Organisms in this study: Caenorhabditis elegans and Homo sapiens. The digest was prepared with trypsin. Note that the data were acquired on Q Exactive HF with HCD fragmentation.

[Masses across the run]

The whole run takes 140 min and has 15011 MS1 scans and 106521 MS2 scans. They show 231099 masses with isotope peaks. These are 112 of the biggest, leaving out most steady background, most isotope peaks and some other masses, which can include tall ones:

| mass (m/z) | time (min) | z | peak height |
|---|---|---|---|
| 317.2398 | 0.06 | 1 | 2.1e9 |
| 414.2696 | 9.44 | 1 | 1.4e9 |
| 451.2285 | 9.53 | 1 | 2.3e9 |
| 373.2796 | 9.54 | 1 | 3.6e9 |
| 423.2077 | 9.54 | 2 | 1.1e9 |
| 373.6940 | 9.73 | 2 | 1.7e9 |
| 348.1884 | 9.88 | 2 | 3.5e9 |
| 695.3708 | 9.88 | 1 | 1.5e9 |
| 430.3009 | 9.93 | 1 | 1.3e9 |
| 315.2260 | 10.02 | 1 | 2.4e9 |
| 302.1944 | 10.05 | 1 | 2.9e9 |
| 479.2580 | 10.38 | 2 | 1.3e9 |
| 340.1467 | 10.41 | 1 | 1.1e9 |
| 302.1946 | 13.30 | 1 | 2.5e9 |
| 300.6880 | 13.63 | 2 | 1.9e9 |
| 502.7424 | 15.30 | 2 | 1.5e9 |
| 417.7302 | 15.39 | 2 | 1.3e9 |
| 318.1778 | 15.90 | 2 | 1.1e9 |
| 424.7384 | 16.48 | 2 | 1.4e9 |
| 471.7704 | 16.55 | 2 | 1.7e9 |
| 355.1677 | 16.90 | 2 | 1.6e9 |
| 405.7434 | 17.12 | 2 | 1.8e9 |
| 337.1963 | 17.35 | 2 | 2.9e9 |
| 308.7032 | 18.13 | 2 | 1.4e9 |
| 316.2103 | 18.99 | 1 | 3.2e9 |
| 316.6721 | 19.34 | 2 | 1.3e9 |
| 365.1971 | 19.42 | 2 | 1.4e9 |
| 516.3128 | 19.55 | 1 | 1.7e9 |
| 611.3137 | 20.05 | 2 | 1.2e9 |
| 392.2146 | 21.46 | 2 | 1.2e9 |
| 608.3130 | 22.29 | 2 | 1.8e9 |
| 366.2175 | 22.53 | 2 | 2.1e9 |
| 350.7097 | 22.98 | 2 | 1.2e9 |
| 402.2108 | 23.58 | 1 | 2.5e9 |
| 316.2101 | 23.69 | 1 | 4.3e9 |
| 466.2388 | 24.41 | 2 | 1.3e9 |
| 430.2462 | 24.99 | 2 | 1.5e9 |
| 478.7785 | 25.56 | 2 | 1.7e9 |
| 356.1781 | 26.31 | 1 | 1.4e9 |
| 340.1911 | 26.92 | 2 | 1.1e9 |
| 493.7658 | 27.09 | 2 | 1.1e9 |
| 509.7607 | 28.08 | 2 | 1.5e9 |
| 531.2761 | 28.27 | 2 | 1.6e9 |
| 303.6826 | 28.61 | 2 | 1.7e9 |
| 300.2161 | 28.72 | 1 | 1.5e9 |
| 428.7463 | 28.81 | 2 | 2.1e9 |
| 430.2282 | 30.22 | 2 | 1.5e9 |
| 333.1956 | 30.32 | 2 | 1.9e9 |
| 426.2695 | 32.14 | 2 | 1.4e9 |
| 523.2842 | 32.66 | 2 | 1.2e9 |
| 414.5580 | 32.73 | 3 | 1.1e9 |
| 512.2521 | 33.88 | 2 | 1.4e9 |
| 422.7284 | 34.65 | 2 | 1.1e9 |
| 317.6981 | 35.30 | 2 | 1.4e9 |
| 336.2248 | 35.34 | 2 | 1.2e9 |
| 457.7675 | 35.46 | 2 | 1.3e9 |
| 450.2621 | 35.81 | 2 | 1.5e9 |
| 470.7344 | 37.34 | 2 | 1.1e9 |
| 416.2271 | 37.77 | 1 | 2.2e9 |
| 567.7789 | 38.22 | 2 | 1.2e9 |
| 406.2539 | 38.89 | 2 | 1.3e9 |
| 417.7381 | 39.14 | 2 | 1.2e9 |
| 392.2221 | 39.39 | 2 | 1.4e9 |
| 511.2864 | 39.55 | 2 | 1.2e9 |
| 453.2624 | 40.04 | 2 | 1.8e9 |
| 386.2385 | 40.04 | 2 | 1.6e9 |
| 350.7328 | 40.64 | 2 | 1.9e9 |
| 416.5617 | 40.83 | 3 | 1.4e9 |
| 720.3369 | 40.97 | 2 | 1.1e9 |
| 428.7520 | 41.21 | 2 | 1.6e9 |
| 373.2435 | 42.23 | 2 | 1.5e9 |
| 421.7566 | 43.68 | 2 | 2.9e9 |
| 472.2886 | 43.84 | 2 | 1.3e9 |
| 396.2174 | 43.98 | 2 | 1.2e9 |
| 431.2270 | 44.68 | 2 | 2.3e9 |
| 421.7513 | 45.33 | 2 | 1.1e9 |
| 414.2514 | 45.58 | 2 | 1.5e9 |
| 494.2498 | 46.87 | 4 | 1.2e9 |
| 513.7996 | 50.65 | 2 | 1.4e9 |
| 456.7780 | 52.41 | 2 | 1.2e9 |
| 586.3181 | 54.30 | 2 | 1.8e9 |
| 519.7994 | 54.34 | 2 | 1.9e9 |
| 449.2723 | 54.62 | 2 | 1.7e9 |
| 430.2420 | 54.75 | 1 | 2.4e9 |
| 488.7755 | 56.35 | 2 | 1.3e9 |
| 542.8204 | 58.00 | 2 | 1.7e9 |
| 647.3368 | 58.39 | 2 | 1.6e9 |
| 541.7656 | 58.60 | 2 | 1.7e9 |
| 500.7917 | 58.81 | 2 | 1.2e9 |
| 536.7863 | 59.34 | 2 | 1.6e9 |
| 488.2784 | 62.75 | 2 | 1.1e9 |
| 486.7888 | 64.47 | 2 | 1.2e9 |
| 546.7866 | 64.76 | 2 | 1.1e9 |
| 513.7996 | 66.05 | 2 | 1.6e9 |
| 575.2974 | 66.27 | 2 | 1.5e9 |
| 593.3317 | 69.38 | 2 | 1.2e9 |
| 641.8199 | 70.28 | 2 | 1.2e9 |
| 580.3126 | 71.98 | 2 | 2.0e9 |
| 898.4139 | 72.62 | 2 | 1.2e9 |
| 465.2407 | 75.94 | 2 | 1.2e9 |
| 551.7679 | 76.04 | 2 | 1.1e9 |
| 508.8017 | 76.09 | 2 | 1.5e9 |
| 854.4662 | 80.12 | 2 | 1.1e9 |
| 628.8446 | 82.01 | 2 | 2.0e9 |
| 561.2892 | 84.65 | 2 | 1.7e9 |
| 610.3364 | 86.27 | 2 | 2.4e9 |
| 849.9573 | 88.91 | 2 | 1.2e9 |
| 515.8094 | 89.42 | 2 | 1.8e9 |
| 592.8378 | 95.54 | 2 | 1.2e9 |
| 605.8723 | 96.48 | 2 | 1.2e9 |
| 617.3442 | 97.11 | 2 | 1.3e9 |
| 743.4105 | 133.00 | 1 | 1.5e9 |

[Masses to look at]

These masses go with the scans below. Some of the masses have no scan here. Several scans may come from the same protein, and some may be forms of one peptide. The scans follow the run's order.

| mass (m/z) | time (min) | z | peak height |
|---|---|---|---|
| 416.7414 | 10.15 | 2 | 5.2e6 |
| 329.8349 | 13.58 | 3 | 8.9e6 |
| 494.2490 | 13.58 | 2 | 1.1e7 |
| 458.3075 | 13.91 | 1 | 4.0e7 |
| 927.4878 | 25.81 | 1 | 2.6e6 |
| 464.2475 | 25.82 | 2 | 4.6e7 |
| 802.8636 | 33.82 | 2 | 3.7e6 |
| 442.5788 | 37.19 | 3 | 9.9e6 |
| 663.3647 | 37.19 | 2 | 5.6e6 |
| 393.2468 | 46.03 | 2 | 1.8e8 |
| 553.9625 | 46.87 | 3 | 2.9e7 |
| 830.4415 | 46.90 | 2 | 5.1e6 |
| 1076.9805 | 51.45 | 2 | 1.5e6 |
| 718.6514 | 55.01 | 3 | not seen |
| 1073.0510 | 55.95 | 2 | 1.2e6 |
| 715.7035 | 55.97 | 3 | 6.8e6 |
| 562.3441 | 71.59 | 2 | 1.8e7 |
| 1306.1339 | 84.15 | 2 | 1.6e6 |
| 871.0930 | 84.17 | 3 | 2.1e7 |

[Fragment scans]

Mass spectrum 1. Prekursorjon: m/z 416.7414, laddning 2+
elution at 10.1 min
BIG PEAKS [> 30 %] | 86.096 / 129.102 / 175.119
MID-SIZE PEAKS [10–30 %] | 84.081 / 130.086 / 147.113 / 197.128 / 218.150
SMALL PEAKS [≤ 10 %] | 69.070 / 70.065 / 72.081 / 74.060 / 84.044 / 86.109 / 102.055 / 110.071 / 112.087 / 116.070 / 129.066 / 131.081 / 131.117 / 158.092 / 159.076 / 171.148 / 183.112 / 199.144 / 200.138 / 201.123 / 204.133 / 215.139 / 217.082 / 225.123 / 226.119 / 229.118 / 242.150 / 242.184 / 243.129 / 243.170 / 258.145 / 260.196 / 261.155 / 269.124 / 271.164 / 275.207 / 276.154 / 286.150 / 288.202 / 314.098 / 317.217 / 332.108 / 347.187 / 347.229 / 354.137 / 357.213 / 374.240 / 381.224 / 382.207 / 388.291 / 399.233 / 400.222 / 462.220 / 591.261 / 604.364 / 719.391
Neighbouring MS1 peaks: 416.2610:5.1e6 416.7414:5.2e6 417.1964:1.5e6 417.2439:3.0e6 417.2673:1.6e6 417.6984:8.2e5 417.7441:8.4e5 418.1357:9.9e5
Potential peptides:
1. IDSEIKK, 0.95
From: Zinc finger CCCH domain-containing protein 11A (ZC3H11A, O75152, Homo sapiens) (or a close relative)
Matched peaks: 147.113 y1 | 275.207 y2 | 388.291 y3 | 604.364 y5 | 719.391 y6 | 229.118 b2 | 129.102 y1-18 | 130.086 y1-17 | 201.123 a2 | 314.098 internal DSE-18 | 332.108 internal DSE | 84.044 immonium E-18 | 84.081 immonium K-17 | 86.096 immonium L/I | 102.055 immonium E

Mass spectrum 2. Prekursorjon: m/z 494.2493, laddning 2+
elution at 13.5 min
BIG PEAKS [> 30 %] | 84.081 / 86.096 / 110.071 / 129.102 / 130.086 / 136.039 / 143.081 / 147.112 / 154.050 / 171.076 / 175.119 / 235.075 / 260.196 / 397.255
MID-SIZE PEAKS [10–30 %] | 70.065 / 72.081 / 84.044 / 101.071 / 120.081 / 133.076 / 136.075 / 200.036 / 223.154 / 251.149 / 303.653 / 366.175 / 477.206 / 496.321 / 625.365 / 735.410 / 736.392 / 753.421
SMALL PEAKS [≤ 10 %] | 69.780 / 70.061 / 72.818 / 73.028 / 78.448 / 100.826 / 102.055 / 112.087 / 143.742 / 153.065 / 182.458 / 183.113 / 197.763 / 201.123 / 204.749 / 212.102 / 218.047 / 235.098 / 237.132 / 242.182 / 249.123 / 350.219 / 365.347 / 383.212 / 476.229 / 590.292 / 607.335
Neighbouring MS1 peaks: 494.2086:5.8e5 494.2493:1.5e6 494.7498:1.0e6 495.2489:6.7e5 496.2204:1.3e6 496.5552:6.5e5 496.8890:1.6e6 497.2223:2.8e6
Potential peptides:
1. SM[+15.9949]QEVHIK, 0.99
From: Zinc finger CCCH domain-containing protein 11A (ZC3H11A, O75152, Homo sapiens)
Matched peaks: 147.112 y1 | 260.196 y2 | 397.255 y3 | 496.321 y4 | 625.365 y5 | 753.421 y6 | 235.075 b2 | 129.102 y1-18 | 130.086 y1-17 | 735.410 y6-18 | 736.392 y6-17 | 171.076 b2-64 | 350.219 internal VHI | 366.175 internal EVH | 72.081 immonium V | 84.044 immonium E-18 | 84.081 immonium K-17 | 86.096 immonium L/I | 101.071 immonium Q | 102.055 immonium E | 110.071 immonium H

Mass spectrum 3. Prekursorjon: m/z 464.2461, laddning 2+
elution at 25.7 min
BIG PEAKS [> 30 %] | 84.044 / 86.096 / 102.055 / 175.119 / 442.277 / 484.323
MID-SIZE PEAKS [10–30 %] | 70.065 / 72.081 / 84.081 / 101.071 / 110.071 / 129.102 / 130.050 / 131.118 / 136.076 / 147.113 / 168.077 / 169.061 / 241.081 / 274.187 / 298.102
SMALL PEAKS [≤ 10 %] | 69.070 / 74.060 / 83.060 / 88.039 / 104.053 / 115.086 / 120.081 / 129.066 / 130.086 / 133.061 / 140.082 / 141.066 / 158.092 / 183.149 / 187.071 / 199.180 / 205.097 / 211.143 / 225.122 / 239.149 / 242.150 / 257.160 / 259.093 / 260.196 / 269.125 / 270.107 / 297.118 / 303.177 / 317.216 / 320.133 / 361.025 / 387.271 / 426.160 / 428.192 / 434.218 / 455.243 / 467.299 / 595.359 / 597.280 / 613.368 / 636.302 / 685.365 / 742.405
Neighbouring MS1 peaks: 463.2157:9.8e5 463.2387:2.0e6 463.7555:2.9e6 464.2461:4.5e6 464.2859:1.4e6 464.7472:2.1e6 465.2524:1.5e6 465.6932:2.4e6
Potential peptides:
1. QGEEPLVR, 0.99
From: Zinc finger CCCH domain-containing protein 11A (ZC3H11A, O75152, Homo sapiens) (or a close relative)
Matched peaks: 175.119 y1 | 274.187 y2 | 387.271 y3 | 484.323 y4 | 613.368 y5 | 742.405 y6 | 257.160 y2-17 | 467.299 y4-17 | 595.359 y5-18 | 168.077 b2-18 | 169.061 b2-17 | 297.118 b3-18 | 298.102 b3-17 | 426.160 b4-18 | 636.302 b6-18 | 101.071 a1 | 158.092 a2 | 455.243 precursor-18(2+) | 183.149 internal PL-28 | 187.071 internal GE | 211.143 internal PL | 241.081 internal EE-18 | 259.093 internal EE | 70.065 immonium P | 72.081 immonium V | 84.044 immonium E-18 | 86.096 immonium L/I | 102.055 immonium E

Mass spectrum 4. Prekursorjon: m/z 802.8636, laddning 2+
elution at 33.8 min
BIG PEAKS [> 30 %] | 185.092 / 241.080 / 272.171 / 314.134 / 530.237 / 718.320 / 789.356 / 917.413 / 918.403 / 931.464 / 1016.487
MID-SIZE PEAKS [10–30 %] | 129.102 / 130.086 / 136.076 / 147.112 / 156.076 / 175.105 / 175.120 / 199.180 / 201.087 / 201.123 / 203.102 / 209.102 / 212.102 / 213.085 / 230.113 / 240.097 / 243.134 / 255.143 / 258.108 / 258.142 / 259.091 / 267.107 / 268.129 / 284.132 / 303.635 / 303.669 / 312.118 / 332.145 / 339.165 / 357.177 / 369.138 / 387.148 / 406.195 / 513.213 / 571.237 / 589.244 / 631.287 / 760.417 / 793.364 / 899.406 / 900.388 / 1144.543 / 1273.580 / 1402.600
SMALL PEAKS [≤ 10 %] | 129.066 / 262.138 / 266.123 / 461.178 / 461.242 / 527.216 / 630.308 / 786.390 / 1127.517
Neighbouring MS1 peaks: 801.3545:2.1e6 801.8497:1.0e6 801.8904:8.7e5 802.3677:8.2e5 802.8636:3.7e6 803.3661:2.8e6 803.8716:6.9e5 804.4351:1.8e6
Potential peptides: not identified

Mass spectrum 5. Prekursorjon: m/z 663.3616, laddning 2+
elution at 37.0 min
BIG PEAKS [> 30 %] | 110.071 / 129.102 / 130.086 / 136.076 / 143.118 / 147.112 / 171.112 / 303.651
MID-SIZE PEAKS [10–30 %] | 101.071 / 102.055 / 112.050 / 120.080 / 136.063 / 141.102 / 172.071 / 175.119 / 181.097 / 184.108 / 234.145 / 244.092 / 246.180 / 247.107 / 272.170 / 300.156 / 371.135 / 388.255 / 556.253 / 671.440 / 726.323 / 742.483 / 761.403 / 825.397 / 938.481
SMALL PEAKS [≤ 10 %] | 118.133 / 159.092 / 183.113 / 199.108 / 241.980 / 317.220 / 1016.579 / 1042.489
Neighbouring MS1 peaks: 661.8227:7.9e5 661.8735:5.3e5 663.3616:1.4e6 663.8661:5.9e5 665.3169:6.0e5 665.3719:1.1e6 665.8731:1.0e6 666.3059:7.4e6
Potential peptides:
1. AVEM[+15.9949]HAAVIAAVK, 0.99
From: Zinc finger CCCH domain-containing protein 11A (ZC3H11A, O75152, Homo sapiens)
Matched peaks: 147.112 y1 | 246.180 y2 | 317.220 y3 | 388.255 y4 | 671.440 y7 | 742.483 y8 | 171.112 b2 | 300.156 b3 | 726.323 b7 | 825.397 b8 | 938.481 b9 | 129.102 y1-18 | 130.086 y1-17 | 143.118 a2 | 102.055 immonium E | 110.071 immonium H

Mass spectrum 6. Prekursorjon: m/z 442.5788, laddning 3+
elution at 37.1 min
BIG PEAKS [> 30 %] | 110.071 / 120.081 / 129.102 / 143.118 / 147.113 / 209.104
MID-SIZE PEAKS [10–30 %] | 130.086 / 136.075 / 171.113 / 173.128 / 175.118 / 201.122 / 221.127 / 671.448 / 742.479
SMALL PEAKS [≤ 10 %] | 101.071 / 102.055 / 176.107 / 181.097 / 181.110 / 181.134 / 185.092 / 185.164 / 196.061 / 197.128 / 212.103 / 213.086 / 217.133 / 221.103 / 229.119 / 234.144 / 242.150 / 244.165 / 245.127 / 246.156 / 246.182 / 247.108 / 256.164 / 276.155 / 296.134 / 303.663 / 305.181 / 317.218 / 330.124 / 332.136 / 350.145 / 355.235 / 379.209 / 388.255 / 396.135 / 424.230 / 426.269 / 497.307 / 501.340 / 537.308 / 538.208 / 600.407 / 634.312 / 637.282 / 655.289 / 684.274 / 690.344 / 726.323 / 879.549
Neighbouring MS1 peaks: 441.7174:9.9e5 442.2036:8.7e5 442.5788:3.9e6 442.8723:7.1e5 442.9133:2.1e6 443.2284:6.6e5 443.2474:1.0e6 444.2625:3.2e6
The same neutral mass as scan 5, at another charge and at about the same time. Shared peaks include scan 5's b2, b7, y1, y2, y3, y4, y7 and y8.
Potential peptides:
1. AVEM[+15.9949]HAAVIAAVK, 0.99
From: Zinc finger CCCH domain-containing protein 11A (ZC3H11A, O75152, Homo sapiens)
Matched peaks: 147.113 y1 | 246.182 y2 | 317.218 y3 | 388.255 y4 | 501.340 y5 | 600.407 y6 | 671.448 y7 | 742.479 y8 | 879.549 y9 | 171.113 b2 | 655.289 b6 | 726.323 b7 | 129.102 y1-18 | 130.086 y1-17 | 637.282 b6-18 | 143.118 a2 | 201.122 internal VE-28 | 209.104 internal HA | 229.119 internal VE | 242.150 internal AAV | 256.164 internal IAA | 355.235 internal AAVI | 379.209 internal HAAV | 102.055 immonium E | 110.071 immonium H

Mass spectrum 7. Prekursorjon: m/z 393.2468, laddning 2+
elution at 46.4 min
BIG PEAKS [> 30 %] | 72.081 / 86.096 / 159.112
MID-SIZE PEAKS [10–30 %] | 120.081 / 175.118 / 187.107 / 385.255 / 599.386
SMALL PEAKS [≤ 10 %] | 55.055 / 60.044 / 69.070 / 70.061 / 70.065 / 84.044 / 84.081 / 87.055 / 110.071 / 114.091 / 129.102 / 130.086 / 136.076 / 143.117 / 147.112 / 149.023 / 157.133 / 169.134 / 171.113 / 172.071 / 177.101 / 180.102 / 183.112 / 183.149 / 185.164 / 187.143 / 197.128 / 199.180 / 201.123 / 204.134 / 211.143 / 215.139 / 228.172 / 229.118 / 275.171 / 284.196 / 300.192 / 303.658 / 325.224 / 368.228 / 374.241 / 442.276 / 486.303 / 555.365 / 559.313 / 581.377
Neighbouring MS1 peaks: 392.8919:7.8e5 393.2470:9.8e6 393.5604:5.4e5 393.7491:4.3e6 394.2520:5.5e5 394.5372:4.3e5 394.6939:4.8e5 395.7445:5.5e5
Potential peptides:
1. SVLTPLR, 0.70
From: Zinc finger CCCH domain-containing protein 11A (ZC3H11A, O75152, Homo sapiens), if the peptide is right
Matched peaks: 175.118 y1 | 385.255 y3 | 486.303 y4 | 599.386 y5 | 187.107 b2 | 300.192 b3 | 368.228 y3-17 | 581.377 y5-18 | 60.044 a1 | 159.112 a2 | 183.149 internal PL-28 | 187.143 internal LT-28 | 197.128 internal LT-18 | 211.143 internal PL | 215.139 internal LT | 70.065 immonium P | 72.081 immonium V | 86.096 immonium L/I

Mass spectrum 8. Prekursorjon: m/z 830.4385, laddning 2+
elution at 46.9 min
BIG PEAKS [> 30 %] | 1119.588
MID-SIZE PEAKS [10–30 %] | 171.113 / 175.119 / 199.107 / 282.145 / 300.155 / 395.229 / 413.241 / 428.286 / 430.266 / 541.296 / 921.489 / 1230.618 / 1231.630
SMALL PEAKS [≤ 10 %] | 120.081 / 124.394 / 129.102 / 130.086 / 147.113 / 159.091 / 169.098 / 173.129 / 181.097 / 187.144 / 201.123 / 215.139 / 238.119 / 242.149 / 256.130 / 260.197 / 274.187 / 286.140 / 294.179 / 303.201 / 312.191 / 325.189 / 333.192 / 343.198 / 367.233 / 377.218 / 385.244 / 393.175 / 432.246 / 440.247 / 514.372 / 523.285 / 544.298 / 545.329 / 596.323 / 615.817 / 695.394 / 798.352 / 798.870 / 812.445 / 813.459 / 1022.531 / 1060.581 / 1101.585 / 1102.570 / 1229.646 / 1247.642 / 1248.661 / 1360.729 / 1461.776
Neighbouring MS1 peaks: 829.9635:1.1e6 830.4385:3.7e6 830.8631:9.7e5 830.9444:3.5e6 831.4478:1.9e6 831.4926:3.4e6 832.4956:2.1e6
Potential peptides:
1. TPTLQPTPEVHNGLR, 0.90
From: Zinc finger CCCH domain-containing protein 11A (ZC3H11A, O75152, Homo sapiens) (or a close relative)
Matched peaks: 175.119 y1 | 596.323 y5 | 695.394 y6 | 921.489 y8 | 1022.531 y9 | 1119.588 y10 | 1247.642 y11 | 1360.729 y12 | 1461.776 y13 | 199.107 b2 | 300.155 b3 | 413.241 b4 | 541.296 b5 | 1101.585 y10-18 | 1102.570 y10-17 | 1229.646 y11-18 | 1230.618 y11-17 | 615.817 y11-17(2+) | 181.097 b2-18 | 282.145 b3-18 | 395.229 b4-18 | 523.285 b5-18 | 171.113 a2 | 385.244 a4 | 187.144 internal TL-28 | 215.139 internal TL | 242.149 internal LQ | 294.179 internal PTL-18 | 312.191 internal PTL | 325.189 internal TLQ-18 | 343.198 internal TLQ | 440.247 internal PTLQ | 1231.630 y11-17 M+1

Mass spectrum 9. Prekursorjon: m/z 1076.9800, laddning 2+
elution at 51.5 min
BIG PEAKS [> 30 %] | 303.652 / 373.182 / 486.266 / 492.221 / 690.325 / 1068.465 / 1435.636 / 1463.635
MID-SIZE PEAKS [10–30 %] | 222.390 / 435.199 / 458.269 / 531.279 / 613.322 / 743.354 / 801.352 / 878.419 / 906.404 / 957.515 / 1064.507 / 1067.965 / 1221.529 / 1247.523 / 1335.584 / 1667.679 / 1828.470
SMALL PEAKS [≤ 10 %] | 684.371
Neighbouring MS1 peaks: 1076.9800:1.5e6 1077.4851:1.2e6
Potential peptides:
1. RSEIPC[+57.0215]YWENQPTGC[+57.0215]QK, 0.99
From: Zinc finger CCCH domain-containing protein 11A (ZC3H11A, O75152, Homo sapiens) (or a close relative)
Matched peaks: 435.199 y3 | 492.221 y4 | 690.325 y6 | 1247.523 y10 | 1667.679 y13 | 373.182 b3 | 486.266 b4 | 743.354 b6 | 906.404 b7 | 1221.529 b9 | 1335.584 b10 | 1463.635 b11 | 801.352 y7-17 | 458.269 a4 | 878.419 a7 | 1435.636 a11 | 1067.965 precursor-18(2+) | 1068.465 precursor-17(2+)

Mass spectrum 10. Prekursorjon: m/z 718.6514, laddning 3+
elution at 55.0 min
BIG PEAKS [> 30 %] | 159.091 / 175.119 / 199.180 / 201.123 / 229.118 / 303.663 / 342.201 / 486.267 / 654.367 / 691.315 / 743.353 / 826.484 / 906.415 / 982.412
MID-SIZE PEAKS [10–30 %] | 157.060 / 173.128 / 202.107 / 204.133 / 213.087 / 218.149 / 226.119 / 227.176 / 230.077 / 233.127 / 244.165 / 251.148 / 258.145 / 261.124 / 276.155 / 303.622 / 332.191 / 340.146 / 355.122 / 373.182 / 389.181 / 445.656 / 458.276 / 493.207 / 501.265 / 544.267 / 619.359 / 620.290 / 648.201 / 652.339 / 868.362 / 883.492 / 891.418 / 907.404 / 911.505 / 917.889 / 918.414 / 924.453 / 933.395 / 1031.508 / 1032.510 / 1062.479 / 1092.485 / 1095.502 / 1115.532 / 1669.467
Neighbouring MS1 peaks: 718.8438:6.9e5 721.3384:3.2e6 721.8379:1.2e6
Relative to scan 9, the neutral mass is about 0.99 Da heavier. Shared peaks include scan 9's b3, b4, b6 and b7. Shifted by that mass: that scan's y4 to 493.207, y6 to 691.315.
Potential peptides:
1. RSEIPC[+57.0215]YWENQPTGC[+57.0215]Q[+0.9840]K, 0.95
From: Zinc finger CCCH domain-containing protein 11A (ZC3H11A, O75152, Homo sapiens) (or a close relative)
Matched peaks: 276.155 y2 | 493.207 y4 | 691.315 y6 | 933.395 y8 | 373.182 b3 | 486.267 b4 | 743.353 b6 | 906.415 b7 | 1092.485 b8 | 258.145 y2-18 | 159.091 immonium W

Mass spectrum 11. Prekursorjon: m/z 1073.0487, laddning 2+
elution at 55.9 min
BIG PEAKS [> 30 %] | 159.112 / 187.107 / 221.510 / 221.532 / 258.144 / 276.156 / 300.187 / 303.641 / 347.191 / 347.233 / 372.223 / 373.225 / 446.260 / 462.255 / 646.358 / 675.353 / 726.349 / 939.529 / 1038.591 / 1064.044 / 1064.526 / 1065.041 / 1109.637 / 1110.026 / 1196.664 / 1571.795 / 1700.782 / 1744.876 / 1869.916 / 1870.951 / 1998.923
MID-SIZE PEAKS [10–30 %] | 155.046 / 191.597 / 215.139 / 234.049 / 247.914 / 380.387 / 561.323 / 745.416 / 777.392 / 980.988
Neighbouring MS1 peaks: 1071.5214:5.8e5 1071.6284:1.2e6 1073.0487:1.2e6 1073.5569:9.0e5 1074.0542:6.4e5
Potential peptides:
1. SVLTPLRGDVASC[+57.0215]NTQVAEK, 0.99
From: Zinc finger CCCH domain-containing protein 11A (ZC3H11A, O75152, Homo sapiens)
Matched peaks: 276.156 y2 | 347.191 y3 | 446.260 y4 | 1744.876 y16 | 187.107 b2 | 300.187 b3 | 939.529 b9 | 1038.591 b10 | 1109.637 b11 | 1196.664 b12 | 1571.795 b15 | 1869.916 b18 | 258.144 y2-18 | 777.392 b15-18(2+) | 159.112 a2 | 1064.044 precursor-18(2+) | 1064.526 precursor-17(2+) | 215.139 internal LT

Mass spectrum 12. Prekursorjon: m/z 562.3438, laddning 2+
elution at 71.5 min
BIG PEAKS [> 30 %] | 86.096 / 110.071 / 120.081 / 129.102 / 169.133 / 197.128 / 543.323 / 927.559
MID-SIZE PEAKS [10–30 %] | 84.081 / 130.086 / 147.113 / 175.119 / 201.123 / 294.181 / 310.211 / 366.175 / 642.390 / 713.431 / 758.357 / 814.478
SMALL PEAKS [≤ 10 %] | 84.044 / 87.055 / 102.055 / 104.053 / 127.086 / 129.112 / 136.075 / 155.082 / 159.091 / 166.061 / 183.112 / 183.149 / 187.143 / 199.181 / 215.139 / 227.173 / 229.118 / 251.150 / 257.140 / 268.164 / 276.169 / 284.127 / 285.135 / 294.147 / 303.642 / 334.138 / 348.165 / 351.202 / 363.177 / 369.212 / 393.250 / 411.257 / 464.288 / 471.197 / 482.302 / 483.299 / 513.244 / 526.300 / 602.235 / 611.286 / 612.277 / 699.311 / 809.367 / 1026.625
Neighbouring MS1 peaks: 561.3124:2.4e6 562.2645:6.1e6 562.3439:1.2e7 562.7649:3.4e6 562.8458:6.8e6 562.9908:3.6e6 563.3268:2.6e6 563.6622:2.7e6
Potential peptides:
1. PVLTAVPGITR, 0.99
From: Zinc finger CCCH domain-containing protein 11A (ZC3H11A, O75152, Homo sapiens)
Matched peaks: 175.119 y1 | 276.169 y2 | 543.323 y5 | 642.390 y6 | 713.431 y7 | 814.478 y8 | 927.559 y9 | 464.288 y9(2+) | 1026.625 y10 | 197.128 b2 | 310.211 b3 | 411.257 b4 | 482.302 b5 | 526.300 y5-17 | 393.250 b4-18 | 169.133 a2 | 127.086 internal PG-28 | 155.082 internal PG | 187.143 internal LT-28 | 215.139 internal LT | 268.164 internal AVP | 369.212 internal TAVP | 86.096 immonium L/I | 129.112 immonium R

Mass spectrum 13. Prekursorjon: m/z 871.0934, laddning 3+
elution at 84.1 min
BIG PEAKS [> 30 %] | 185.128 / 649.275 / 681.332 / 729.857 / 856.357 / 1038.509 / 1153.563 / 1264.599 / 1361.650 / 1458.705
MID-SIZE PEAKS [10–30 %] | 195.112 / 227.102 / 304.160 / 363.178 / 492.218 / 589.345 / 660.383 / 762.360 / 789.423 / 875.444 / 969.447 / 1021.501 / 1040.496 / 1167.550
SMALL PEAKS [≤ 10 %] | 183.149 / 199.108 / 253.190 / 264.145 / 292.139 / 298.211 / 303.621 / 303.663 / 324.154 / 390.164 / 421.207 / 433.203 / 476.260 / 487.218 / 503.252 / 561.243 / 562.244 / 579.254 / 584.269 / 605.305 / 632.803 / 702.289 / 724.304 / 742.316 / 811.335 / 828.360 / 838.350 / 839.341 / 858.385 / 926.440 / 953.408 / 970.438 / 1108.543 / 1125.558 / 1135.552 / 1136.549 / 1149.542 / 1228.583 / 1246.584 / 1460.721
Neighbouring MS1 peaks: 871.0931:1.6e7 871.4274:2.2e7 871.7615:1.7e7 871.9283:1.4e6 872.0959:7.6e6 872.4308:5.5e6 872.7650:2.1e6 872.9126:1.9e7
Potential peptides:
1. LALPGHAESYNPPPEYLLSEEER, 0.99
From: Ribosome biogenesis protein BOP1 (BOP1, Q14137, Homo sapiens)
Matched peaks: 304.160 y2 | 433.203 y3 | 562.244 y4 | 649.275 y5 | 762.360 y6 | 875.444 y7 | 1038.509 y8 | 1167.550 y9 | 1264.599 y10 | 632.803 y10(2+) | 1361.650 y11 | 681.332 y11(2+) | 1458.705 y12 | 729.857 y12(2+) | 185.128 b2 | 298.211 b3 | 589.345 b6 | 660.383 b7 | 789.423 b8 | 1153.563 b11 | 1149.542 y9-18 | 1246.584 y10-18 | 1021.501 b10-18 | 1135.552 b11-18 | 1125.558 a11 | 195.112 internal PP | 199.108 internal PE-28 | 227.102 internal PE | 292.139 internal PGH | 324.154 internal PPE | 363.178 internal PGHA | 390.164 internal PEY | 421.207 internal PPPE | 487.218 internal PPEY | 492.218 internal PGHAE | 503.252 internal PEYL | 579.254 internal PGHAES | 584.269 internal PPPEY | 1136.549 b11-18 M+1

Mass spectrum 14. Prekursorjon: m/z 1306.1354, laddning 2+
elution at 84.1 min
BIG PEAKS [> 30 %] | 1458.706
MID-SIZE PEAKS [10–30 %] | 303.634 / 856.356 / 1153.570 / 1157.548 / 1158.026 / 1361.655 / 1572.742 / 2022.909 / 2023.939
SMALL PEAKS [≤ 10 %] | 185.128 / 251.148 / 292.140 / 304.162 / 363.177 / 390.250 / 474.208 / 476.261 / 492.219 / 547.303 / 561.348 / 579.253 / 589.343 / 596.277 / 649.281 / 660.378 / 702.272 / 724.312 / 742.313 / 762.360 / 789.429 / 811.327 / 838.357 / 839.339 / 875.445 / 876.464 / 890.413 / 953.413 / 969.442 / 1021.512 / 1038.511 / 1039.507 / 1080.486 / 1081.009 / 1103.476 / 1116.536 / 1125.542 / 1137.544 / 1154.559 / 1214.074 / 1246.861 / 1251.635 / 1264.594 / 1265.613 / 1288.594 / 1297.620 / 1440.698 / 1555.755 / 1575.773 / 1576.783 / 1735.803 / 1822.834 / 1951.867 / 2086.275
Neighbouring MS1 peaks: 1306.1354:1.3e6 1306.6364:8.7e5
Same neutral mass as scan 13, in a different charge state and at about the same time. The peaks in common include scan 13's y2, y5, y6, y7, y8, y10, y11 and y12.
Potential peptides:
1. LALPGHAESYNPPPEYLLSEEER, 0.99
From: Ribosome biogenesis protein BOP1 (BOP1, Q14137, Homo sapiens)
Matched peaks: 304.162 y2 | 649.281 y5 | 762.360 y6 | 875.445 y7 | 1038.511 y8 | 1264.594 y10 | 1361.655 y11 | 1458.706 y12 | 1572.742 y13 | 1735.803 y14 | 1822.834 y15 | 1951.867 y16 | 2022.909 y17 | 1080.486 y18(2+) | 1157.548 y20(2+) | 1214.074 y21(2+) | 185.128 b2 | 589.343 b6 | 660.378 b7 | 789.429 b8 | 876.464 b9 | 1039.507 b10 | 1153.570 b11 | 1154.559 b21(2+) | 1440.698 y12-18 | 1021.512 b10-18 | 1555.755 b15-18 | 561.348 a6 | 1297.620 precursor-17(2+) | 292.140 internal PGH | 363.177 internal PGHA | 492.219 internal PGHAE | 579.253 internal PGHAES

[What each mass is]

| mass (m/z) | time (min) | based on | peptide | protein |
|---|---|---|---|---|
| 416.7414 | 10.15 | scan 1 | IDSEIKK | ZC3H11A (or a close relative) |
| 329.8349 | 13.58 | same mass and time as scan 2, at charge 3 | SM[+15.9949]QEVHIK | ZC3H11A |
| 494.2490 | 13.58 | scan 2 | SM[+15.9949]QEVHIK | ZC3H11A |
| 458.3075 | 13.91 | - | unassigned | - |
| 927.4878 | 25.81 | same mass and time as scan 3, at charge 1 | QGEEPLVR | ZC3H11A (or a close relative) |
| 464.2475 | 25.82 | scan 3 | QGEEPLVR | ZC3H11A (or a close relative) |
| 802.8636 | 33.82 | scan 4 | unassigned | - |
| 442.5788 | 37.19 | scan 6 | AVEM[+15.9949]HAAVIAAVK | ZC3H11A |
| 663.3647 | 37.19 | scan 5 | AVEM[+15.9949]HAAVIAAVK | ZC3H11A |
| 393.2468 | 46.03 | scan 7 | SVLTPLR (uncertain) | ZC3H11A, if the peptide is right |
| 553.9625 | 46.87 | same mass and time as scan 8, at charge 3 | TPTLQPTPEVHNGLR | ZC3H11A (or a close relative) |
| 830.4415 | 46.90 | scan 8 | TPTLQPTPEVHNGLR | ZC3H11A (or a close relative) |
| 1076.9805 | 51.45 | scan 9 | RSEIPC[+57.0215]YWENQPTGC[+57.0215]QK | ZC3H11A (or a close relative) |
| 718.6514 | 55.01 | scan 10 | RSEIPC[+57.0215]YWENQPTGC[+57.0215]Q[+0.9840]K | ZC3H11A (or a close relative) |
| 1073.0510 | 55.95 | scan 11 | SVLTPLRGDVASC[+57.0215]NTQVAEK | ZC3H11A |
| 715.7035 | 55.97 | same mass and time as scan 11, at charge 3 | SVLTPLRGDVASC[+57.0215]NTQVAEK | ZC3H11A |
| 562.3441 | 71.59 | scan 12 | PVLTAVPGITR | ZC3H11A |
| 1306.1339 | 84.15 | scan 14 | LALPGHAESYNPPPEYLLSEEER | BOP1 |
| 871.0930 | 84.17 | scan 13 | LALPGHAESYNPPPEYLLSEEER | BOP1 |

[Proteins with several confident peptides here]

- Scans 1, 2, 3, 5, 6, 8, 9, 10, 11 and 12: 8 peptides of Zinc finger CCCH domain-containing protein 11A (ZC3H11A, O75152, Homo sapiens). These scans cover residues 61-77, 179-193, 270-277, 436-442, 465-472, 576-606 and 672-684 of its 810 residues. 4 of the peptides could also come from a close relative. Scan 7 may belong here too.